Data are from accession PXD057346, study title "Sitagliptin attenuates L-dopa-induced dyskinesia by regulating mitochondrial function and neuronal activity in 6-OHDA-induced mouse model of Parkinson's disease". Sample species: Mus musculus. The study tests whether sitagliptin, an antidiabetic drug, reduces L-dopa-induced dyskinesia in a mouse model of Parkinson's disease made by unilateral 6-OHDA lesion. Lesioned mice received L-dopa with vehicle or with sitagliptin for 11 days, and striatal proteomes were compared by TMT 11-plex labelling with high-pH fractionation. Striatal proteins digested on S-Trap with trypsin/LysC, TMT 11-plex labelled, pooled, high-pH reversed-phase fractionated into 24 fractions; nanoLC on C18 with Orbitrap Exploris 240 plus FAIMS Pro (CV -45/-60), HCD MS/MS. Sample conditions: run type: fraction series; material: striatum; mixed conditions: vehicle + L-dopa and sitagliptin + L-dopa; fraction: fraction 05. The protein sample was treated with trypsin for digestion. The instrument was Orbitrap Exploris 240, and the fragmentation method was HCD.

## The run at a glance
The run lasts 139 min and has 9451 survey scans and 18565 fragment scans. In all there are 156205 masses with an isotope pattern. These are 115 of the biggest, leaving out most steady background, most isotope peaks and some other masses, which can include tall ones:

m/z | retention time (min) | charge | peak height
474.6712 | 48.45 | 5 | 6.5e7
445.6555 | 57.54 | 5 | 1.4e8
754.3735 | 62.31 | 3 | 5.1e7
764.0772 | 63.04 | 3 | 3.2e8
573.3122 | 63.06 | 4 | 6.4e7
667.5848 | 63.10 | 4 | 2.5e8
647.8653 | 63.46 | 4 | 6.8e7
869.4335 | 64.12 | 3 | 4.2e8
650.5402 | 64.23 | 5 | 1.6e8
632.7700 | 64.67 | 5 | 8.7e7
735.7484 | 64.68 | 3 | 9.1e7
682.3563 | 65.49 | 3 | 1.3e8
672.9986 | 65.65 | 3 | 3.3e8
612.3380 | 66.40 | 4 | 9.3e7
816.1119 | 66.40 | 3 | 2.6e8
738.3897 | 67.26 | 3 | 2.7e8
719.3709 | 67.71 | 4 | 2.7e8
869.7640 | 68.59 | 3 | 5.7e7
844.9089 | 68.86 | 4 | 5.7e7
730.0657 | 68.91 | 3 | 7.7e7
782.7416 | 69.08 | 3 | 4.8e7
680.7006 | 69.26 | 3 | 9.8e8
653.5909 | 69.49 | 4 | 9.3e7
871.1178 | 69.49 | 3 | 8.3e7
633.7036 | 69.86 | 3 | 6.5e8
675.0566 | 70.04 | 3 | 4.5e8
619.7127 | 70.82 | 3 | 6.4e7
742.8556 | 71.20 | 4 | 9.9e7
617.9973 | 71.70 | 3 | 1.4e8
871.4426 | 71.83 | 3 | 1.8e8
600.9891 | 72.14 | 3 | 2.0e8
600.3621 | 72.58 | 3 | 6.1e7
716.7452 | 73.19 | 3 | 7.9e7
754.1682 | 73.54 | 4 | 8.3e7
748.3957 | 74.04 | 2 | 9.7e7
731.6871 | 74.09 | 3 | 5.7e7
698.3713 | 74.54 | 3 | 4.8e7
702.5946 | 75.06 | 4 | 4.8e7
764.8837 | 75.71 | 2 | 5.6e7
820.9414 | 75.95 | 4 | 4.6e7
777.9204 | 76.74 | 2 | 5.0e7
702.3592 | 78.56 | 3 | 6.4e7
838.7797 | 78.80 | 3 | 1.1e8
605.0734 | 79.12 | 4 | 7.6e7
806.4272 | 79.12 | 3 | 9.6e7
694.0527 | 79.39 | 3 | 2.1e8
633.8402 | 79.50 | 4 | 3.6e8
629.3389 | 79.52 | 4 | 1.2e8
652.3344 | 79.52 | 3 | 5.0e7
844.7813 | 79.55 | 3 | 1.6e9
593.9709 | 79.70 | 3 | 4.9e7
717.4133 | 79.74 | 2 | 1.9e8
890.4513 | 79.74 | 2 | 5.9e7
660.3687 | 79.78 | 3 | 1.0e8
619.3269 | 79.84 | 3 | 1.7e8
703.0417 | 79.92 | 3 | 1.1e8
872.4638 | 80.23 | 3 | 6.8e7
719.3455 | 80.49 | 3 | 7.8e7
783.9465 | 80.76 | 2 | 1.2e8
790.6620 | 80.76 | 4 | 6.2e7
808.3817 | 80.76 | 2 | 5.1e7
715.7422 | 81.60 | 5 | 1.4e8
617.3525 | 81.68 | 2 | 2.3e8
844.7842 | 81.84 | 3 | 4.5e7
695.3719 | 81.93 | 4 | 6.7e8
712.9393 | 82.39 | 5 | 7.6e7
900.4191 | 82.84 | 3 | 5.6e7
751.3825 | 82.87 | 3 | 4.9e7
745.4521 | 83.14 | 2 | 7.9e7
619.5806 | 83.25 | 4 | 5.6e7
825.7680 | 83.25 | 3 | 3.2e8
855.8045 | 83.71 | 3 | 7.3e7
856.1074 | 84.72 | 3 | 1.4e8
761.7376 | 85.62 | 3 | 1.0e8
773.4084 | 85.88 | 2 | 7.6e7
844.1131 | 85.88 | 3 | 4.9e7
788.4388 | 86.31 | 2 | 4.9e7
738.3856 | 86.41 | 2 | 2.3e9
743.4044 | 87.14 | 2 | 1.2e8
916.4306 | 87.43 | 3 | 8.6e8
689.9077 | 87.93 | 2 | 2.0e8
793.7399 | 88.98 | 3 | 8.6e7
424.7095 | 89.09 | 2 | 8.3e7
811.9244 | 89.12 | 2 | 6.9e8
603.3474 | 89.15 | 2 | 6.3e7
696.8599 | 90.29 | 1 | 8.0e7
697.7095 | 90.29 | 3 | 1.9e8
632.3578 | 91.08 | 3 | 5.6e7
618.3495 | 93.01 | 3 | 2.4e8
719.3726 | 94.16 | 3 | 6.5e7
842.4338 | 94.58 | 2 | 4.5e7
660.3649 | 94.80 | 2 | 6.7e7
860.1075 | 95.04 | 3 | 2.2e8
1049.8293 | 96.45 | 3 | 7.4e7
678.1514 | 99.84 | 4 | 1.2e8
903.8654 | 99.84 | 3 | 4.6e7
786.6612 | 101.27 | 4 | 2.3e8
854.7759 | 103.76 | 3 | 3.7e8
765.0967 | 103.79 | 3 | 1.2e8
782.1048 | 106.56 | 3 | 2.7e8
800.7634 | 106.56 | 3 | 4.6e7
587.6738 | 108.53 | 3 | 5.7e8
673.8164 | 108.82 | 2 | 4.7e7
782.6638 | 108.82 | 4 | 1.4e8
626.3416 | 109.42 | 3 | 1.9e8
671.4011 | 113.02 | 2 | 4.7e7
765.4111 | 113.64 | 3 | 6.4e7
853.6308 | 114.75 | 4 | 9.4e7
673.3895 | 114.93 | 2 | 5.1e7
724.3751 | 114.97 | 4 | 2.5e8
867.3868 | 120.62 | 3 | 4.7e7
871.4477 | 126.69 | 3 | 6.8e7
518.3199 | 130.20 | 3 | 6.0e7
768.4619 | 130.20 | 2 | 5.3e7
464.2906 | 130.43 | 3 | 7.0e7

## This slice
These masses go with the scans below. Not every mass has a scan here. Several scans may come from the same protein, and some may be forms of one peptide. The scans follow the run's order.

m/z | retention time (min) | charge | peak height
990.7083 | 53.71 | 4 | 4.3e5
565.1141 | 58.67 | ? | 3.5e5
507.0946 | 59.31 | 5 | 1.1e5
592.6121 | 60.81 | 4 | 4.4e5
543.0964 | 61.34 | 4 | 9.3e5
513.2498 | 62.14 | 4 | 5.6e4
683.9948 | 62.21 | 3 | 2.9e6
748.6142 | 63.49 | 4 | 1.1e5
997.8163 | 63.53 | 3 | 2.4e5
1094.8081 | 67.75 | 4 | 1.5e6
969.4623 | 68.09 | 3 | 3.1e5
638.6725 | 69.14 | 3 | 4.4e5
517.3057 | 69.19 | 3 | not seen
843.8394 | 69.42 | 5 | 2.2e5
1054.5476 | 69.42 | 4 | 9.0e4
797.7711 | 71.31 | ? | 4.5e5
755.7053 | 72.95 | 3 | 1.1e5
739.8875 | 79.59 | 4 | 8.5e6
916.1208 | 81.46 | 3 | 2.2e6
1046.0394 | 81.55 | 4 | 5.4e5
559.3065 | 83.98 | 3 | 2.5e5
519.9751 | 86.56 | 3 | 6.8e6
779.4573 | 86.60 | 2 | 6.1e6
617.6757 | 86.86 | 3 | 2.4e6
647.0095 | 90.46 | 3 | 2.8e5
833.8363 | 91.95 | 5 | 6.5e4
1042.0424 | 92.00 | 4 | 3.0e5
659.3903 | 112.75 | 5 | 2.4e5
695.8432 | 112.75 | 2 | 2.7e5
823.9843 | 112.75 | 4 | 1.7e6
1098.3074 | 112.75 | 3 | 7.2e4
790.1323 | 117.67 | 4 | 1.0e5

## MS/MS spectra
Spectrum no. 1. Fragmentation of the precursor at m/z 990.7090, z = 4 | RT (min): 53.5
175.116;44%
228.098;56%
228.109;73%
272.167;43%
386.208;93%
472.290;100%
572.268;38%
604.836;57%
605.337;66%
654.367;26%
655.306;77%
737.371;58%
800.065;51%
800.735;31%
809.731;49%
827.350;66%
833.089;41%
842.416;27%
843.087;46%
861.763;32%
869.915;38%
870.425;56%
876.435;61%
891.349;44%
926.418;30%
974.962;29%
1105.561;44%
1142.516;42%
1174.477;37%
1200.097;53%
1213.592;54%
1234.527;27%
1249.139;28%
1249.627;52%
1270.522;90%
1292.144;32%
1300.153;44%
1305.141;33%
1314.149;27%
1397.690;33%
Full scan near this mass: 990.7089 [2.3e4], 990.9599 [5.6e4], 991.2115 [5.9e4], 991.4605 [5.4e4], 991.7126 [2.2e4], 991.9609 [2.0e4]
First choice: (+229.16)-LEPRPSVAEVPYRNQEDSEVTPSC(+57.02)VGDM(+15.99)ADNPR, 90%
From: Septin-9 (Septin9, Q80UG5)
Explained peaks:
mz,ion
175.12,y1
272.17,y2
386.21,y3
472.29,b2
572.27,y5
604.84,b9^2+
605.34,b9^2+ isotope
654.37,b10^2+
655.31,y6-CH4SO
737.37,b17^3+
827.35,y8-CH4SO
842.42,b20^3+
891.35,y8
926.42,y9-CH4SO
1105.56,b17^2+
1213.59,b19^2+
1270.52,y12-CH4SO
1305.14,b21-NH3^2+

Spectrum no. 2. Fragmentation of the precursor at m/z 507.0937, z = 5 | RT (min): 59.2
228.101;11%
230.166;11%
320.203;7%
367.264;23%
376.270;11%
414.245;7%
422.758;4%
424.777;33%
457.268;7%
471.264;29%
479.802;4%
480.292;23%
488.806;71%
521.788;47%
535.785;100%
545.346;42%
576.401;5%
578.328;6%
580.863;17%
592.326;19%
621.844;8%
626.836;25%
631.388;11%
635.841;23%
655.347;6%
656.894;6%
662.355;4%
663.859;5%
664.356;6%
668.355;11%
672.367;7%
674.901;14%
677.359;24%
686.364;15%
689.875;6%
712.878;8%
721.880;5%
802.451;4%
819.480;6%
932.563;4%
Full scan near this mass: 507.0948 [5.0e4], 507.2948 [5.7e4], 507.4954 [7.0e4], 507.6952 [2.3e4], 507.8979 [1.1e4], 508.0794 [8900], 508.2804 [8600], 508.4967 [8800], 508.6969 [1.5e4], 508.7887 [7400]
First choice: (+229.16)-QARLENELSTALQDK(+229.16)K(+229.16), 98%
From: Nuclear mitotic apparatus protein 1 (Numa1, E9Q7G0)
Explained peaks:
mz,ion
230.17,whole tag
367.26,y2^2+
376.27,y1
414.25,b5^2+
424.78,y3^2+
471.26,b6^2+
479.80,y4-H2O^2+
480.29,y4-NH3^2+
488.81,y4^2+
535.79,b7^2+
545.35,y5^2+
580.86,y6^2+
592.33,b8^2+
626.84,b9-H2O^2+
631.39,y7^2+
635.84,b9^2+
674.90,y8^2+
677.36,b10-H2O^2+
686.36,b10^2+
712.88,b11-H2O^2+
721.88,b11^2+

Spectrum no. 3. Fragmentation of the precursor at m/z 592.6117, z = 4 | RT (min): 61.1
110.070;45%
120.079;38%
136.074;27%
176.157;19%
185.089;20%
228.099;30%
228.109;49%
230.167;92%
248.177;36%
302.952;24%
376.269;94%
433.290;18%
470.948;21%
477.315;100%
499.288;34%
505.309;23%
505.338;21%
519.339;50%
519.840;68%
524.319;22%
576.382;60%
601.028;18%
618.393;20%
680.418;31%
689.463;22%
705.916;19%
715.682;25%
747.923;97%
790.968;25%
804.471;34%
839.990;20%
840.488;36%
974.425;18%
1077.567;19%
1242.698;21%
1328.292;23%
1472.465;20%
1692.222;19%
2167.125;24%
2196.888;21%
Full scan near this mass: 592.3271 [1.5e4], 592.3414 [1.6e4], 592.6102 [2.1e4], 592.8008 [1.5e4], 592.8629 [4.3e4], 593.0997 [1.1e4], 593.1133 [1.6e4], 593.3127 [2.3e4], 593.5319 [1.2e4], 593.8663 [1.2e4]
First choice: (+229.16)-LSHLK(+229.16)PSSEGLAIVTK(+229.16), 99%
From: RNA-binding protein Ro60 (RO60, O08848)
Explained peaks:
mz,ion
110.07,H immonium
230.17,whole tag
376.27,y1
477.32,y2
519.34,b5^2+
576.38,y3
680.42,b4
689.46,y4
747.92,b10^2+
804.47,b11^2+
839.99,b12^2+
840.49,b12^2+ isotope

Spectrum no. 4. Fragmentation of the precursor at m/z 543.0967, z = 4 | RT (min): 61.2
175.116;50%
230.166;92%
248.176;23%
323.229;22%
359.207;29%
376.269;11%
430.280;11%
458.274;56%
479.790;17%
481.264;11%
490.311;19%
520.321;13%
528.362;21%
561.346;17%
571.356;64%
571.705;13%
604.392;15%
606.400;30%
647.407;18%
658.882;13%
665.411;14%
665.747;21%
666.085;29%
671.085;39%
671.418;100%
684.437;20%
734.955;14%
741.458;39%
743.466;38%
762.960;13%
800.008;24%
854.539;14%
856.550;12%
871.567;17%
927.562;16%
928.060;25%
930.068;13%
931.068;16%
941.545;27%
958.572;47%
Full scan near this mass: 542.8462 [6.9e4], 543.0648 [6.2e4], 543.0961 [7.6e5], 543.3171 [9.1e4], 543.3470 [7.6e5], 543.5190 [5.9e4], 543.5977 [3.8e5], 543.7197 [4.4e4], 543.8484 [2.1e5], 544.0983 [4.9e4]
First choice: (+229.16)-EVLLGLK(+229.16)PSEIK(+229.16)R, 99%
From: Rho guanine nucleotide exchange factor 12 (Arhgef12, Q8R4H2)
Explained peaks:
mz,ion
175.12,y1
230.17,whole tag
323.23,y3^2+
359.21,b1
430.28,a2
458.27,b2
479.79,y6^2+
528.36,int(GLK(+229.16))
571.36,b3
604.39,y12^3+
606.40,b7^2+
684.44,b4
734.96,y9-NH3^2+
741.46,b5
743.47,y9^2+
762.96,b10^2+
800.01,y10^2+
854.54,b6
856.55,y11^2+
941.55,y6-NH3
958.57,y6

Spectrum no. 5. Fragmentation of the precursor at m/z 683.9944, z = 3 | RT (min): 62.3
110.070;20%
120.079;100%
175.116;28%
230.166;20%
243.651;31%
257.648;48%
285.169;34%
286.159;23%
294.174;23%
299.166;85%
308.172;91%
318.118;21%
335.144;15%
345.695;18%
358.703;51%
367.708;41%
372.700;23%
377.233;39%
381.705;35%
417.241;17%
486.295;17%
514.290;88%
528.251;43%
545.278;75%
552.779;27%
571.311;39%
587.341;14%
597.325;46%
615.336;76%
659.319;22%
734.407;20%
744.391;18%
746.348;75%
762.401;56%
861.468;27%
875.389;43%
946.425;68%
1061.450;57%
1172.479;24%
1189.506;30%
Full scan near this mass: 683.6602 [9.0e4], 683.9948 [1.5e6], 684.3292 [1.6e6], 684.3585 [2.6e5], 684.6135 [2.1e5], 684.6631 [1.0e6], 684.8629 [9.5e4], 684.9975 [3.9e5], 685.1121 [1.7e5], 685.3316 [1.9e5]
First choice: (+229.16)-FHTFVQDAESNPLC(+57.02)R, 99%
From: Rho guanine nucleotide exchange factor 12 (Arhgef12, Q8R4H2)
Explained peaks:
mz,ion
110.07,H immonium
120.08,F immonium
175.12,y1
230.17,whole tag
257.65,b2^2+
299.17,b3-H2O^2+
308.17,b3^2+
318.12,y2-NH3
335.14,y2
372.70,b4-H2O^2+
377.23,b1
381.71,b4^2+
486.30,a2
514.29,b2
528.25,y4-NH3
545.28,y4
552.78,b7^2+
587.34,a3
597.33,b3-H2O
615.34,b3
659.32,y5
734.41,a4
744.39,b4-H2O
746.35,y6
762.40,b4
861.47,b5
875.39,y7
946.43,y8
1061.45,y9
1172.48,y10-NH3
1189.51,y10

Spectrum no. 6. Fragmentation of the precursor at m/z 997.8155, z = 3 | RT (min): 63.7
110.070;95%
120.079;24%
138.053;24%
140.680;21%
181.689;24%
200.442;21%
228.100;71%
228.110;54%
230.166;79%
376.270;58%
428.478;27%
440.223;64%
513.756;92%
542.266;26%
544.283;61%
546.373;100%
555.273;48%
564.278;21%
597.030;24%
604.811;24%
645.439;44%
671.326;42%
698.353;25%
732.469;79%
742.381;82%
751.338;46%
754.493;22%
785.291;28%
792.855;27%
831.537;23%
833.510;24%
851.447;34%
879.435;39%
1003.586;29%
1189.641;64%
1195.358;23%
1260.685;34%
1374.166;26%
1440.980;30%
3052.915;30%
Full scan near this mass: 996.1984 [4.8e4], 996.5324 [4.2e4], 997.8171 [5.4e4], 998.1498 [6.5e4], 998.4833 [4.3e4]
First choice: (+229.16)-ANEPTHFTVDC(+57.02)TEAGEGDVSVGIK(+229.16), 99%
From: Filamin-B (Flnb, Q80X90)
Explained peaks:
mz,ion
110.07,H immonium
120.08,F immonium
230.17,whole tag
376.27,y1
440.22,b6^2+
513.76,b7^2+
544.28,b3
546.37,y3
555.27,b8-H2O^2+
564.28,b8^2+
604.81,b9-H2O^2+
645.44,y4
671.33,b10^2+
732.47,y5
742.38,b5
751.34,b11^2+
792.86,b12-H2O^2+
831.54,y6
851.45,a6
879.44,b6
1003.59,y8
1189.64,y10
1260.69,y11

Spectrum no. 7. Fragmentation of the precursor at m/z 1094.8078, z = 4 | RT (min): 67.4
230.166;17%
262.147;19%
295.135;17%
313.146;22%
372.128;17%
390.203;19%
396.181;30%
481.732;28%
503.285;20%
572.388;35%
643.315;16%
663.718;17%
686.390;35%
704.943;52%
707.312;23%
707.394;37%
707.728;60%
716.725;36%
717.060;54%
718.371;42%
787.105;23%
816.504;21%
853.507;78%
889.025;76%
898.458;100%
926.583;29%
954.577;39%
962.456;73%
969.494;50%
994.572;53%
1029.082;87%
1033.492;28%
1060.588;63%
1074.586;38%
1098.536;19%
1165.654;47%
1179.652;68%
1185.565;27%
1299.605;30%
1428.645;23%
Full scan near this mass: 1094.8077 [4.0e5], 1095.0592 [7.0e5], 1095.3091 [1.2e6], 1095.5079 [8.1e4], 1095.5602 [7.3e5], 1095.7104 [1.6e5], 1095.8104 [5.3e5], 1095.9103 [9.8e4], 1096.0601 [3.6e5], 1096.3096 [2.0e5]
First choice: (+229.16)-RVEIQVPK(+229.16)PAEAPNC(+57.02)PLPSQTLENSEAPM(+15.99)SQLQSR, 90%
From: Septin-9 (Septin9, Q80UG5)
Explained peaks:
mz,ion
230.17,whole tag
262.15,y2
295.14,int(PSQ-H2O)
313.15,int(PSQ)
372.13,int(PNC(+57.02))
390.20,y3
481.73,y8^2+
503.29,y4
704.94,b8^2+
716.73,b15^3+
717.06,b15^3+ isotope
718.37,y6
853.51,b11^2+
889.03,b12^2+
898.46,y8-CH4SO
926.58,a6
954.58,b6
962.46,y8
969.49,y9-CH4SO
994.57,b14^2+
1033.49,y9
1074.59,b15^2+
1098.54,y10-CH4SO
1179.65,b17^2+
1185.57,y11-CH4SO
1299.61,y12-CH4SO
1428.65,y13-CH4SO

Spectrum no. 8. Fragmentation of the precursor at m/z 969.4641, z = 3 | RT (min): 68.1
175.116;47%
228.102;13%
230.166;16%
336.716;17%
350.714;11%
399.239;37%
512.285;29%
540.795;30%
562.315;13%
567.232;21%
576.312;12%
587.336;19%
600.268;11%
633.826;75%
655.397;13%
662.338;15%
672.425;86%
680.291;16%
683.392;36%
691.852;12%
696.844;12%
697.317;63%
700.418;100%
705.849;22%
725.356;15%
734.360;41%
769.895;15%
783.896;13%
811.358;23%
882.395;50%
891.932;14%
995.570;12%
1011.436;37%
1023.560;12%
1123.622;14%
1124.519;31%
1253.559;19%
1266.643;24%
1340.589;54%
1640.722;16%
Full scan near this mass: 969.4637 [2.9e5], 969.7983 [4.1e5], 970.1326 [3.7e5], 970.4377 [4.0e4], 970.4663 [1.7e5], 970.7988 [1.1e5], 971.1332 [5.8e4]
First choice: (+229.16)-RGSGLPPEGADGSGVSELEANPFYDR, 99%
From: ATP synthase mitochondrial F1 complex assembly factor 1 (Atpaf1, Q811I0)
Explained peaks:
mz,ion
175.12,y1
230.17,whole tag
350.71,b5^2+
399.24,b6^2+
512.29,b8^2+
540.80,b9^2+
567.23,int(PPEGAD)
576.31,b10^2+
587.34,b4
600.27,y4
633.83,b11^2+
662.34,b12^2+
672.43,a5
680.29,y5-NH3
683.39,b5-NH3
696.84,b13-H2O^2+
697.32,y5
700.42,b5
705.85,b13^2+
725.36,b14-H2O^2+
734.36,b14^2+
783.90,b15^2+
811.36,y6
882.40,y7
891.93,b17^2+
995.57,a8
1011.44,y8
1023.56,b8
1124.52,y9
1253.56,y10
1266.64,b11
1340.59,y11
1640.72,y15

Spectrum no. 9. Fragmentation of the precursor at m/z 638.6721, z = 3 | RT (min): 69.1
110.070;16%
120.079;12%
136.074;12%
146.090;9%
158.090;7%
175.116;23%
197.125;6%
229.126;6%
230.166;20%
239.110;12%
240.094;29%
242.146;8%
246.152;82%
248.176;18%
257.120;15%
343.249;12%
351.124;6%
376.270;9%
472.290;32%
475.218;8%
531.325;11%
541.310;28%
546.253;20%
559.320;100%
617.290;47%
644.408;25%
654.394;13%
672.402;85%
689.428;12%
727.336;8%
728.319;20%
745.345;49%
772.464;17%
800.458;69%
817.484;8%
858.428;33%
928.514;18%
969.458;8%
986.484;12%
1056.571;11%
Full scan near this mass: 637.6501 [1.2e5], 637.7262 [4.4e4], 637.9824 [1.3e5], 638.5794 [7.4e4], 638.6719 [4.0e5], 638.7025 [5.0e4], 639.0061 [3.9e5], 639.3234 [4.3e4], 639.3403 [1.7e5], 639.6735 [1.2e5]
First choice: (+229.16)-LESLQQQLQAANDAR, 99%
From: Nuclear mitotic apparatus protein 1 (Numa1, E9Q7G0)
Explained peaks:
mz,ion
158.09,y1-NH3
175.12,y1
229.13,y2-NH3
230.17,whole tag
242.15,int(LQ)
246.15,y2
257.12,int(QQ)
343.25,b1
472.29,b2
475.22,y4
531.33,a3
541.31,b3-H2O
546.25,y5
559.32,b3
617.29,y6
644.41,a4
654.39,b4-H2O
672.40,b4
727.34,y7-H2O
728.32,y7-NH3
745.35,y7
772.46,a5
800.46,b5
858.43,y8
928.51,b6
969.46,y9-NH3
986.48,y9
1056.57,b7

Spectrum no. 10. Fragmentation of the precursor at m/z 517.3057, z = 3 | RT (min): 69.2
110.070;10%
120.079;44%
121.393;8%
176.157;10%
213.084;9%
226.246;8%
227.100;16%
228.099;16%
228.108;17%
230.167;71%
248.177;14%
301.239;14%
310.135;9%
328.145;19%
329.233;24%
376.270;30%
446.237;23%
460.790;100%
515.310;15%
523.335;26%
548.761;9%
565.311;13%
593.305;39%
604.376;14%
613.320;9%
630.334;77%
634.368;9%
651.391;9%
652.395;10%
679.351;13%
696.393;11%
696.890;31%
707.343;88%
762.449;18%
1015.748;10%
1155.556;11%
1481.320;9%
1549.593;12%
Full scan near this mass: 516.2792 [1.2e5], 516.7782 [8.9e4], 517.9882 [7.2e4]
First choice: (+229.16)-VWDLRQFK(+229.16), 99%
From: Glutamate-rich WD repeat-containing protein 1 (Grwd1, Q810D6)
Explained peaks:
mz,ion
120.08,F immonium
230.17,whole tag
301.24,a1
329.23,b1
376.27,y1
460.79,y5^2+
515.31,b2
523.34,y2
630.33,b3
634.37,y3-NH3
651.39,y3

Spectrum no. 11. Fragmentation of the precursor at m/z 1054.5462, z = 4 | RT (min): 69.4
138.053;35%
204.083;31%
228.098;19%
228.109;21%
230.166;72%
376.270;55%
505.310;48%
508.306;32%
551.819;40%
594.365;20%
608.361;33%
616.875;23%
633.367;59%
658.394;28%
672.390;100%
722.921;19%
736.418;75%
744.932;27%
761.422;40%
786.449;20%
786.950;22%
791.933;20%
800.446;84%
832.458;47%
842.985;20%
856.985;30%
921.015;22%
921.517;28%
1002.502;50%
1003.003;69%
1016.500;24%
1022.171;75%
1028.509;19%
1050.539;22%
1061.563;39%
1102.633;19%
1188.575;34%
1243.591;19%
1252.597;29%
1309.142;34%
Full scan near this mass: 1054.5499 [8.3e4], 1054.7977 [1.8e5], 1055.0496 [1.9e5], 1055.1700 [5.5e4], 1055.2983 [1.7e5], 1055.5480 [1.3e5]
First choice: (+229.16)-DAK(+229.16)LESLQQQLQAANDARDNAQTSVTQAQQEK(+229.16), 90%
From: Nuclear mitotic apparatus protein 1 (Numa1, E9Q7G0)
Explained peaks:
mz,ion
230.17,whole tag
376.27,y1
505.31,y2
508.31,b5^2+
551.82,b6^2+
608.36,b7^2+
633.37,y3
672.39,b8^2+
736.42,b9^2+
761.42,y4
791.93,b10-NH3^2+
800.45,b10^2+
832.46,y5
856.99,b11^2+
921.02,b12^2+
921.52,b12^2+ isotope
1002.50,y16^2+
1003.00,y16^2+ isotope
1061.56,y7
1102.63,b6
1243.59,y21-NH3^2+

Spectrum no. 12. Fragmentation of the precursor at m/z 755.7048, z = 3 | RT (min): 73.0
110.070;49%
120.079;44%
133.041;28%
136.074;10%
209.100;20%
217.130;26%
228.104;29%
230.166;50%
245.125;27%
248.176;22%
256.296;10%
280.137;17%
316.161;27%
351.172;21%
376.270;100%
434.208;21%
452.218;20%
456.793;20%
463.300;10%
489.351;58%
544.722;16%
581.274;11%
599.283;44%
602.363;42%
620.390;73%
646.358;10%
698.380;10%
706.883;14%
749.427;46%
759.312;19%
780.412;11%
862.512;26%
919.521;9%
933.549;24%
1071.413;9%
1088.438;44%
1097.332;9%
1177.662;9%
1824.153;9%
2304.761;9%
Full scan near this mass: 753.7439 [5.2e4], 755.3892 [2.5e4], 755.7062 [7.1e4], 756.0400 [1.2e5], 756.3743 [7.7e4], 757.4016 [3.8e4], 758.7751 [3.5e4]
First choice: HAAATFC(+57.02)SNQPFALEMIK(+229.16), 99%
From: Rho guanine nucleotide exchange factor 12 (Arhgef12, Q8R4H2)
Explained peaks:
mz,ion
110.07,H immonium
120.08,F immonium
133.04,C(cam) immonium
209.10,b2
217.13,int(PF-CO)
230.17,whole tag
245.13,int(PF)
280.14,b3
316.16,int(PFA)
351.17,b4
376.27,y1
434.21,b5-H2O
452.22,b5
489.35,y2
544.72,b10^2+
581.27,b6-H2O
599.28,b6
620.39,y3
749.43,y4
759.31,b7
862.51,y5
933.55,y6
1071.41,b10-NH3
1088.44,b10
1177.66,y8

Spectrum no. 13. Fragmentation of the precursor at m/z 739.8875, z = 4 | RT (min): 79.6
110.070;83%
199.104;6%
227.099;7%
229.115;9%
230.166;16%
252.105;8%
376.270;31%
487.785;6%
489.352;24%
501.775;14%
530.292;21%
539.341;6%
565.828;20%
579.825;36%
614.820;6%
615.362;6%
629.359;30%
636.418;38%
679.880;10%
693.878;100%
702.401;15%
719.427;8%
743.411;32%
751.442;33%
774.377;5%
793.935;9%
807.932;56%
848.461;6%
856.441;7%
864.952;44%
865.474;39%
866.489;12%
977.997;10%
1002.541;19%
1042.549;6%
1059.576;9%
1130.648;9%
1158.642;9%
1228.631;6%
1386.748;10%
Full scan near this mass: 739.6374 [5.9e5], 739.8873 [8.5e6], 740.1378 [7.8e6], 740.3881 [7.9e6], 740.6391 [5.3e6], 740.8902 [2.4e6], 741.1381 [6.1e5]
First choice: (+229.16)-GRLYPWGVVEVENPEHNDFLK(+229.16), 99%
From: Septin-2 (Septin2, P42208)
Explained peaks:
mz,ion
110.07,H immonium
199.10,int(PE-CO)
227.10,int(PE)
229.12,int(VE)
230.17,whole tag
252.11,int(HN)
376.27,y1
489.35,y2
501.78,y6^2+
530.29,b7^2+
539.34,b3-NH3
579.83,b8^2+
614.82,y8^2+
629.36,b9^2+
636.42,y3
693.88,b10^2+
702.40,b4-NH3
719.43,b4
743.41,b11^2+
751.44,y4
774.38,b18^3+
807.93,b12^2+
848.46,y5-NH3
856.44,b13-NH3^2+
864.95,b13^2+
978.00,b15^2+
1002.54,y6
1042.55,b7-NH3
1059.58,b7
1130.65,a8
1158.64,b8
1228.63,y8
1386.75,b10

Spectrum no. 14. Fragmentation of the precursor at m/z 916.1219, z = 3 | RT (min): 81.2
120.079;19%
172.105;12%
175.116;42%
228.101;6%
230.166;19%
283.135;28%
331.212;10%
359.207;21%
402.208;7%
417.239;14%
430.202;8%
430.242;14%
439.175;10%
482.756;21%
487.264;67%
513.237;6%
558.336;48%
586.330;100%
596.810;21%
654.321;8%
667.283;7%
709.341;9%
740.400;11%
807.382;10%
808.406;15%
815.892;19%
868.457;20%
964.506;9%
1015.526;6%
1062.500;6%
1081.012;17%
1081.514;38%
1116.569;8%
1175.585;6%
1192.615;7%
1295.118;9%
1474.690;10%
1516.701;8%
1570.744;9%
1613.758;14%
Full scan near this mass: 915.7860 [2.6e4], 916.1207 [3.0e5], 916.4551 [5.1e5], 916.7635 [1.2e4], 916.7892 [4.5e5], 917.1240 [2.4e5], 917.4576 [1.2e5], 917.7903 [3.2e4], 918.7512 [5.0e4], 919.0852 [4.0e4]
First choice: (+229.16)-EAGVPGQFTPPEDLDRVYELER, 99%
From: 2-(3-amino-3-carboxypropyl)histidine synthase subunit 2 (Dph2, Q9CR25)
Explained peaks:
mz,ion
120.08,F immonium
175.12,y1
230.17,whole tag
283.14,int(PGQ)
331.21,a1
359.21,b1
417.24,y3
430.20,int(PGQF)
430.24,b2
439.18,int(PPED)
482.76,y7^2+
487.26,b3
558.34,a4
586.33,b4
596.81,y9^2+
654.32,y10^2+
667.28,int(PPEDLD)
709.34,y5
740.40,b6
807.38,y13-NH3^2+
808.41,y6
815.89,y13^2+
868.46,b7
964.51,y7
1015.53,b8
1062.50,y8-NH3
1081.01,y18^2+
1081.51,y18^2+ isotope
1116.57,b9
1175.59,y9-NH3
1192.62,y9
1516.70,y12-NH3
1613.76,y13-NH3

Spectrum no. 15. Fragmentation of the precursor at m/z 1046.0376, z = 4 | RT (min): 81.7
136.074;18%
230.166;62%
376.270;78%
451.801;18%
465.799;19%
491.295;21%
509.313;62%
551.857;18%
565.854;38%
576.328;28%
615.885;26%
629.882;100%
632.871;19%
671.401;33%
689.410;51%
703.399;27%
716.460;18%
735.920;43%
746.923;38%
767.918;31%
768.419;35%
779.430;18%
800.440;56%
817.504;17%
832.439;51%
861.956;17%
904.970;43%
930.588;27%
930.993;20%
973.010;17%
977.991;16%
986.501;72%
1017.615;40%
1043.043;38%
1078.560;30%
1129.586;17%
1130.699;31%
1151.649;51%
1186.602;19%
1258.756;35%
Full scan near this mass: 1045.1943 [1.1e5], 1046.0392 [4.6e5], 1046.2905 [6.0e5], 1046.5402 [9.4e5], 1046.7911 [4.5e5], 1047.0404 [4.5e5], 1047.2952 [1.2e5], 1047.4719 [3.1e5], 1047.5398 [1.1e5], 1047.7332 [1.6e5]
First choice: (+229.16)-K(+229.16)ETISLQM(+15.99)EEFNTAIYSNDDLLSSK(+229.16)EDK(+229.16), 99%
From: Reticulon-4 (Rtn4, Q99P72)
Explained peaks:
mz,ion
136.07,Y immonium
230.17,whole tag
376.27,y1
465.80,b4^2+
491.30,y2
509.31,b5^2+
565.85,b6^2+
576.33,y6^2+
629.88,b7^2+
632.87,y7^2+
689.41,y8^2+
703.40,b8^2+
716.46,b2
746.92,y9^2+
767.92,b9^2+
768.42,b9^2+ isotope
817.50,b3
832.44,b10^2+
904.97,y12^2+
930.59,b4
977.99,y13-NH3^2+
986.50,y13^2+
1017.62,b5
1043.04,y14^2+
1078.56,y15^2+
1130.70,b6
1151.65,y6
1258.76,b7

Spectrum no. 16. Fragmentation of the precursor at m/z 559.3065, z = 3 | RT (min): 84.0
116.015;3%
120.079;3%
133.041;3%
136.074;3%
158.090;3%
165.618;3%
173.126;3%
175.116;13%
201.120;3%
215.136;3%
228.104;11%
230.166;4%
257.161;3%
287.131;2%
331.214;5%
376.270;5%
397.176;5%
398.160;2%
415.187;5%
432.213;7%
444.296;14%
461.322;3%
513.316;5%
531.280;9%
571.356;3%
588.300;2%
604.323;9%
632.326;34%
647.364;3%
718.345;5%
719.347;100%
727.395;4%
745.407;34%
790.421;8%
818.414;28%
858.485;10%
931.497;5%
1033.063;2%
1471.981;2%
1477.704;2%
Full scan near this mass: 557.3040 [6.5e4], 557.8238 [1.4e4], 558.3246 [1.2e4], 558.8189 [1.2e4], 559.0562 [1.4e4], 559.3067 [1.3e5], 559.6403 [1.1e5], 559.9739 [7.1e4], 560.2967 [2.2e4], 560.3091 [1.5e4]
First choice: (+229.16)-TLC(+57.02)DVILTVQER, 99%
From: Kelch-like protein 7 (Klhl7, Q8BUL5)
Explained peaks:
mz,ion
133.04,C(cam) immonium
158.09,y1-NH3
173.13,int(TV-CO)
175.12,y1
201.12,int(TV)
215.14,int(LT)
230.17,whole tag
287.13,y2-NH3
331.21,b1
415.19,y3-NH3
432.21,y3
444.30,b2
531.28,y4
604.32,b3
632.33,y5
719.35,b4
727.40,y6-H2O
745.41,y6
790.42,a5
818.41,b5
858.49,y7
931.50,b6

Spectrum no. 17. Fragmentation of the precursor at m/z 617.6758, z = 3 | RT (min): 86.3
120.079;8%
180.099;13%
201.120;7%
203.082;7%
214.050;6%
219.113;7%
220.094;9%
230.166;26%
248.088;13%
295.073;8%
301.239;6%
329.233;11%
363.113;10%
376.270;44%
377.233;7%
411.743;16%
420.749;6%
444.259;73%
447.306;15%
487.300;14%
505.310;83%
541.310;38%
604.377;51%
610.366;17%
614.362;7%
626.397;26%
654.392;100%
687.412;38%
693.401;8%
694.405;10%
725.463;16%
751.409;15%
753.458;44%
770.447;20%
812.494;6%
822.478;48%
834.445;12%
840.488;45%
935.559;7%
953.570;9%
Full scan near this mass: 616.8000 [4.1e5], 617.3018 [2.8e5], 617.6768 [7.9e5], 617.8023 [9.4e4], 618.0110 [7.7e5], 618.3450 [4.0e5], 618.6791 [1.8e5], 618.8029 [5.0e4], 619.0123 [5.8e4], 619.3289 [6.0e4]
First choice: (+229.16)-VDPLVSLM(+15.99)M(+15.99)VEK(+229.16), 99%
From: 26S proteasome regulatory subunit 8 (Psmc5, P62196)
Explained peaks:
mz,ion
201.12,int(SL)
230.17,whole tag
295.07,int(M(+15.99)M(+15.99))
301.24,a1
329.23,b1
376.27,y1
444.26,b2
487.30,y2-H2O
505.31,y2
541.31,b3
604.38,y3
626.40,a4
654.39,b4
687.41,y4-CH4SO
725.46,a5
751.41,y4
753.46,b5
812.49,a6
822.48,b6-H2O
834.45,y5-CH4SO
840.49,b6
935.56,b7-H2O
953.57,b7

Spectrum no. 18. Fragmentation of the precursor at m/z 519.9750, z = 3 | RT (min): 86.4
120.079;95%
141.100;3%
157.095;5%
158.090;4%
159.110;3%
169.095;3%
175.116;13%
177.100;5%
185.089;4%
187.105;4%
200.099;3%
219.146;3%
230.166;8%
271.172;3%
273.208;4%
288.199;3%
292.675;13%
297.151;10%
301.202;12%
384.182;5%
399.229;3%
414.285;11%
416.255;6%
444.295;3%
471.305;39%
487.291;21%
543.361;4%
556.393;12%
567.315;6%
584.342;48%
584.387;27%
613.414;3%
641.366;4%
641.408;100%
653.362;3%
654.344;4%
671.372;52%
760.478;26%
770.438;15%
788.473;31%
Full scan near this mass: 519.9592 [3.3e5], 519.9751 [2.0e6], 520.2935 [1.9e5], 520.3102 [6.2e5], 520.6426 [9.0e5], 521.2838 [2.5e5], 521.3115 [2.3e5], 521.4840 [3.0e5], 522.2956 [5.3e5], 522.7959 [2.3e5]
First choice: (+229.16)-ALGLGFVSPAQLR, 99%
From: ATP synthase mitochondrial F1 complex assembly factor 1 (Atpaf1, Q811I0)
Explained peaks:
mz,ion
120.08,F immonium
141.10,int(PA-CO)
157.10,int(SP-CO)
158.09,y1-NH3
159.11,int(VS-CO)
169.10,int(PA)
175.12,y1
185.09,int(SP)
187.11,int(VS)
200.10,int(AQ)
230.17,whole tag
271.17,y2-NH3
273.21,a1
288.20,y2
292.68,y5^2+
297.15,int(PAQ)
301.20,b1
384.18,int(SPAQ)
399.23,y3-NH3
414.29,b2
416.26,y3
471.31,b3
487.29,y4
556.39,a4
567.32,y5-NH3
584.34,y5
584.39,b4
613.41,a5
641.41,b5
653.36,y6-H2O
654.34,y6-NH3
671.37,y6
760.48,a6
770.44,y7
788.47,b6

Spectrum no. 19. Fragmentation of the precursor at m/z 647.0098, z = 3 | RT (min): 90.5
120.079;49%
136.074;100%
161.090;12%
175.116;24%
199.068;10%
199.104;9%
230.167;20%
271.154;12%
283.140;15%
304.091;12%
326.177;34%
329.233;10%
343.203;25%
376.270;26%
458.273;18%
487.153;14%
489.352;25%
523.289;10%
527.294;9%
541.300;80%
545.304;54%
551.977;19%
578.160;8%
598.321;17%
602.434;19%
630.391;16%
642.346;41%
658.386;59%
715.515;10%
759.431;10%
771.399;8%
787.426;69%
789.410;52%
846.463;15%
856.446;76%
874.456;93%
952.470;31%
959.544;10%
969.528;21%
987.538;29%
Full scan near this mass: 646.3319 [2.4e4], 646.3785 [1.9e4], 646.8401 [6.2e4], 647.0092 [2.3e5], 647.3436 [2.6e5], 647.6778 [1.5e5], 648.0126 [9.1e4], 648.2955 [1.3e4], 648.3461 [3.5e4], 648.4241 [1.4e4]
First choice: (+229.16)-VESLESLYFTPTPAR, 99%
From: Nuclear mitotic apparatus protein 1 (Numa1, E9Q7G0)
Explained peaks:
mz,ion
120.08,F immonium
136.07,Y immonium
175.12,y1
199.10,int(TP)
230.17,whole tag
271.15,y5^2+
326.18,y3-NH3
329.23,b1
343.20,y3
458.27,b2
523.29,y5-H2O
527.29,b3-H2O
541.30,y5
545.30,b3
630.39,a4
642.35,y6
658.39,b4
759.43,a5
771.40,y7-H2O
787.43,b5
789.41,y7
846.46,a6
856.45,b6-H2O
874.46,b6
952.47,y8
959.54,a7
969.53,b7-H2O
987.54,b7

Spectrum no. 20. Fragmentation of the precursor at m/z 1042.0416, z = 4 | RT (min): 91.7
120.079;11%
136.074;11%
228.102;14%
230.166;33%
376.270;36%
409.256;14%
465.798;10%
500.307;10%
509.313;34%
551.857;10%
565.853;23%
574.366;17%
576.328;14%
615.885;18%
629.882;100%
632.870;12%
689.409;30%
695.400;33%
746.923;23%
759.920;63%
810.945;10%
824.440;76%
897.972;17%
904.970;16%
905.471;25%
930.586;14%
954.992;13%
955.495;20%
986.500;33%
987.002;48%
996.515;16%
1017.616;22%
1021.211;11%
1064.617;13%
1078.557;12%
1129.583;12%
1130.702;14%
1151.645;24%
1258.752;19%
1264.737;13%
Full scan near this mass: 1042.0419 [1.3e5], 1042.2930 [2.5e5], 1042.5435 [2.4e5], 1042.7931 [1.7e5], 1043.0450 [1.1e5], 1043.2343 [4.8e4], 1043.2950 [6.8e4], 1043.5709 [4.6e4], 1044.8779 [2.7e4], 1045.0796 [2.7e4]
Compared with scan 15, this peptide measures about 15.98 Da lighter. Shared peaks include scan 15's y6, y6^2+, y7^2+, y8^2+, y9^2+, y12^2+, y13^2+ and y15^2+. Moved by the same mass, divided by the ion's charge: scan 15's b8^2+ to 695.40, b9^2+ to 759.92, b10^2+ to 824.44.
First choice: (+229.16)-K(+229.16)ETISLQMEEFNTAIYSNDDLLSSK(+229.16)EDK(+229.16), 99%
From: Reticulon-4 (Rtn4, Q99P72)
Explained peaks:
mz,ion
120.08,F immonium
136.07,Y immonium
230.17,whole tag
376.27,y1
409.26,b3^2+
465.80,b4^2+
500.31,b5-H2O^2+
509.31,b5^2+
565.85,b6^2+
576.33,y6^2+
629.88,b7^2+
632.87,y7^2+
689.41,y8^2+
695.40,b8^2+
746.92,y9^2+
759.92,b9^2+
824.44,b10^2+
897.97,b11^2+
904.97,y12^2+
905.47,y12^2+ isotope
930.59,b4
954.99,b12^2+
955.50,b12^2+ isotope
986.50,y13^2+
987.00,y13^2+ isotope
996.52,b13-H2O^2+
1017.62,b5
1064.62,y5
1078.56,y15^2+
1130.70,b6
1151.65,y6
1258.75,b7
1264.74,y7

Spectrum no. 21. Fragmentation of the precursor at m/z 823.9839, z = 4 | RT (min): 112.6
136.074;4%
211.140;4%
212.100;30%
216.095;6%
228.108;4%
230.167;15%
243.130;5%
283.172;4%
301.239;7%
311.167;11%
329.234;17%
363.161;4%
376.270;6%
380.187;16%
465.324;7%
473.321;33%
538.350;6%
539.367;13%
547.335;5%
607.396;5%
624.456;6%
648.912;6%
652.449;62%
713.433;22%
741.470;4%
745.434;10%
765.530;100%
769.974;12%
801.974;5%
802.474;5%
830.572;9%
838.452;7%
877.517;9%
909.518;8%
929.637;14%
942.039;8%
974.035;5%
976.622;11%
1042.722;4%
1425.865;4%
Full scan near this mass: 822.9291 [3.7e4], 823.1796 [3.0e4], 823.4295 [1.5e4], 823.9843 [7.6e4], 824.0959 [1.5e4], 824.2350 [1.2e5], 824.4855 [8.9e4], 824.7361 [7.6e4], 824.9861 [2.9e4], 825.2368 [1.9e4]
First choice: (+229.16)-VPLLLPNVSALESQIEM(+15.99)GNIVK(+229.16)PK(+229.16), 99%
From: Reticulon-4 (Rtn4, Q99P72)
Explained peaks:
mz,ion
211.14,int(PL)
212.10,int(PN)
216.10,int(SQ)
230.17,whole tag
243.13,int(LE)
301.24,a1
311.17,int(PNV)
329.23,b1
376.27,y1
465.32,y4^2+
473.32,y2
539.37,b3
607.40,y7^2+
624.46,a4
652.45,b4
713.43,y9-CH4SO^2+
745.43,y9^2+
765.53,b5
769.97,y10-CH4SO^2+
801.97,y10^2+
802.47,y10^2+ isotope
830.57,y3
877.52,y12-CH4SO^2+
909.52,y12^2+
929.64,y4
942.04,y13-CH4SO^2+
974.04,y13^2+
976.62,b7
1042.72,y5
1425.87,y9-CH4SO

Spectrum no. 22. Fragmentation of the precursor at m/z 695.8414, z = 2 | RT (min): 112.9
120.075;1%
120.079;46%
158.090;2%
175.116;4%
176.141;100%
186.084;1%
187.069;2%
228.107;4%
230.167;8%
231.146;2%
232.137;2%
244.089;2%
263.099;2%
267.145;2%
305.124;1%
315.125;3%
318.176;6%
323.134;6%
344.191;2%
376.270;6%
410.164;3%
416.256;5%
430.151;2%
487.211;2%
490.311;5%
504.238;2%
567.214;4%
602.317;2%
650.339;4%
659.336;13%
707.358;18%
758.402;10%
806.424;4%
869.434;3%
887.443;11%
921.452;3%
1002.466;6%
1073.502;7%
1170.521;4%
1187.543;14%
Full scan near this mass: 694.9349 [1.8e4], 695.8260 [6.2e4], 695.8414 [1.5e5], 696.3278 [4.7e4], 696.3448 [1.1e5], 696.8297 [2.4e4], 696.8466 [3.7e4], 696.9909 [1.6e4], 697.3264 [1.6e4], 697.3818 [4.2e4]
First choice: no confident match

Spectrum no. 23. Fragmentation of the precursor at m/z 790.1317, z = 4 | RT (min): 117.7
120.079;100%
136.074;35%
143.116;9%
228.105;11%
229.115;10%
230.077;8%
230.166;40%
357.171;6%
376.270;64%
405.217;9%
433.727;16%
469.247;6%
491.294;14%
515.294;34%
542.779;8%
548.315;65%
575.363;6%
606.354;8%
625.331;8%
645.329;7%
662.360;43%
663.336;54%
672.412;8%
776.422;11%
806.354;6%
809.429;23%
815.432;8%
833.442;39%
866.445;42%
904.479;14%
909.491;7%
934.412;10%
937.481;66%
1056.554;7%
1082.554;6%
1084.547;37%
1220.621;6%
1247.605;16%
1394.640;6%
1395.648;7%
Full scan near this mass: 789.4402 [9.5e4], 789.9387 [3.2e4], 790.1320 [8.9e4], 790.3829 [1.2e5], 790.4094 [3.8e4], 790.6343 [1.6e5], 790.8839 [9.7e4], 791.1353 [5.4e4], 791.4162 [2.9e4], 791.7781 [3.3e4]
First choice: (+229.16)-AVDFFGAFYM(+15.99)SNTTDVELAGLDGDK(+229.16), 99%
From: MKIAA0079 protein (Sec24c, Q80U83)
Explained peaks:
mz,ion
120.08,F immonium
136.07,Y immonium
229.12,int(VE)
230.17,whole tag
357.17,int(AGLD)
376.27,y1
491.29,y2
515.29,b3
548.32,y3
645.33,y4-H2O
662.36,b4
663.34,y4
776.42,y5
809.43,b5
815.43,y6-H2O
833.44,y6
866.45,b6
904.48,y7
909.49,a7
937.48,b7
1056.55,a8
1084.55,b8
1247.61,b9
1394.64,b10
1395.65,b10 isotope

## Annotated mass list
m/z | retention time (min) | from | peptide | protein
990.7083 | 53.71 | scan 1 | (+229.16)-LEPRPSVAEVPYRNQEDSEVTPSC(+57.02)VGDM(+15.99)ADNPR | Septin9
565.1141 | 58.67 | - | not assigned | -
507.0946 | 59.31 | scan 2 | (+229.16)-QARLENELSTALQDK(+229.16)K(+229.16) | Numa1
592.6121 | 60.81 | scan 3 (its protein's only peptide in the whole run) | (+229.16)-LSHLK(+229.16)PSSEGLAIVTK(+229.16) | RO60 (rests on one peptide)
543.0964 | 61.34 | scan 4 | (+229.16)-EVLLGLK(+229.16)PSEIK(+229.16)R | Arhgef12
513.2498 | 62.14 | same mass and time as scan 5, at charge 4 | (+229.16)-FHTFVQDAESNPLC(+57.02)R | Arhgef12
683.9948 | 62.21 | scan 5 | (+229.16)-FHTFVQDAESNPLC(+57.02)R | Arhgef12
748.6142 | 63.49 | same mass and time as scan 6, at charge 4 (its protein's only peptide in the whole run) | (+229.16)-ANEPTHFTVDC(+57.02)TEAGEGDVSVGIK(+229.16) | Flnb (rests on one peptide)
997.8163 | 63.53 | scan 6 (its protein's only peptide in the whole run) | (+229.16)-ANEPTHFTVDC(+57.02)TEAGEGDVSVGIK(+229.16) | Flnb (rests on one peptide)
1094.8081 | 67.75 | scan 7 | (+229.16)-RVEIQVPK(+229.16)PAEAPNC(+57.02)PLPSQTLENSEAPM(+15.99)SQLQSR | Septin9
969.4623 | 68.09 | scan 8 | (+229.16)-RGSGLPPEGADGSGVSELEANPFYDR | Atpaf1
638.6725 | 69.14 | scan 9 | (+229.16)-LESLQQQLQAANDAR | Numa1
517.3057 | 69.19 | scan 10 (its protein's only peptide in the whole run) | (+229.16)-VWDLRQFK(+229.16) | Grwd1 (rests on one peptide)
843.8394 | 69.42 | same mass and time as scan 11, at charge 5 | (+229.16)-DAK(+229.16)LESLQQQLQAANDARDNAQTSVTQAQQEK(+229.16) | Numa1
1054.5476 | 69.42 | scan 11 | (+229.16)-DAK(+229.16)LESLQQQLQAANDARDNAQTSVTQAQQEK(+229.16) | Numa1
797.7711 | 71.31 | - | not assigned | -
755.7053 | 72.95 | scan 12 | HAAATFC(+57.02)SNQPFALEMIK(+229.16) | Arhgef12
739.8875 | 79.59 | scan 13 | (+229.16)-GRLYPWGVVEVENPEHNDFLK(+229.16) | Septin2
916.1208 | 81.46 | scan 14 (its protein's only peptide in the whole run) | (+229.16)-EAGVPGQFTPPEDLDRVYELER | Dph2 (rests on one peptide)
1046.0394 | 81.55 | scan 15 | (+229.16)-K(+229.16)ETISLQM(+15.99)EEFNTAIYSNDDLLSSK(+229.16)EDK(+229.16) | Rtn4
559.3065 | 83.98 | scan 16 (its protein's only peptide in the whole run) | (+229.16)-TLC(+57.02)DVILTVQER | Klhl7 (rests on one peptide)
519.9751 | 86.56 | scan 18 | (+229.16)-ALGLGFVSPAQLR | Atpaf1
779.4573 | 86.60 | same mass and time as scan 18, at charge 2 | (+229.16)-ALGLGFVSPAQLR | Atpaf1
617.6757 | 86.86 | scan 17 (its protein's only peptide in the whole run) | (+229.16)-VDPLVSLM(+15.99)M(+15.99)VEK(+229.16) | Psmc5 (rests on one peptide)
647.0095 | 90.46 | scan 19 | (+229.16)-VESLESLYFTPTPAR | Numa1
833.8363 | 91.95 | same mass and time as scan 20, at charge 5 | (+229.16)-K(+229.16)ETISLQMEEFNTAIYSNDDLLSSK(+229.16)EDK(+229.16) | Rtn4
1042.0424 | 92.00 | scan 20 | (+229.16)-K(+229.16)ETISLQMEEFNTAIYSNDDLLSSK(+229.16)EDK(+229.16) | Rtn4
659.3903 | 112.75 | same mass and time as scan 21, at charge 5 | (+229.16)-VPLLLPNVSALESQIEM(+15.99)GNIVK(+229.16)PK(+229.16) | Rtn4
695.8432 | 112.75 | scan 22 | not assigned | -
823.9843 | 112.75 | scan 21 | (+229.16)-VPLLLPNVSALESQIEM(+15.99)GNIVK(+229.16)PK(+229.16) | Rtn4
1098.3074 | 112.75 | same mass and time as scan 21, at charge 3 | (+229.16)-VPLLLPNVSALESQIEM(+15.99)GNIVK(+229.16)PK(+229.16) | Rtn4
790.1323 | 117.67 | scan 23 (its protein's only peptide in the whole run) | (+229.16)-AVDFFGAFYM(+15.99)SNTTDVELAGLDGDK(+229.16) | Sec24c (rests on one peptide)

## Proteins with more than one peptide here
- Scans 1 and 7: 2 peptides of Septin-9 (Septin9, Q80UG5). These scans cover residues 188-255 of its 583 residues.
- Scans 2, 9, 11 and 19: 4 peptides of Nuclear mitotic apparatus protein 1 (Numa1, E9Q7G0). These scans cover residues 357-372, 608-639 and 1749-1763 of its 2094 residues.
- Scans 4, 5 and 12: 3 peptides of Rho guanine nucleotide exchange factor 12 (Arhgef12, Q8R4H2). These scans cover residues 776-788, 882-899 and 908-922 of its 1543 residues.
- Scans 8 and 18: 2 peptides of ATP synthase mitochondrial F1 complex assembly factor 1 (Atpaf1, Q811I0). These scans cover residues 32-44 and 50-75 of its 324 residues.
- Scans 15, 20 and 21: 2 peptides of Reticulon-4 (Rtn4, Q99P72). These scans cover residues 801-828 and 918-941 of its 1162 residues.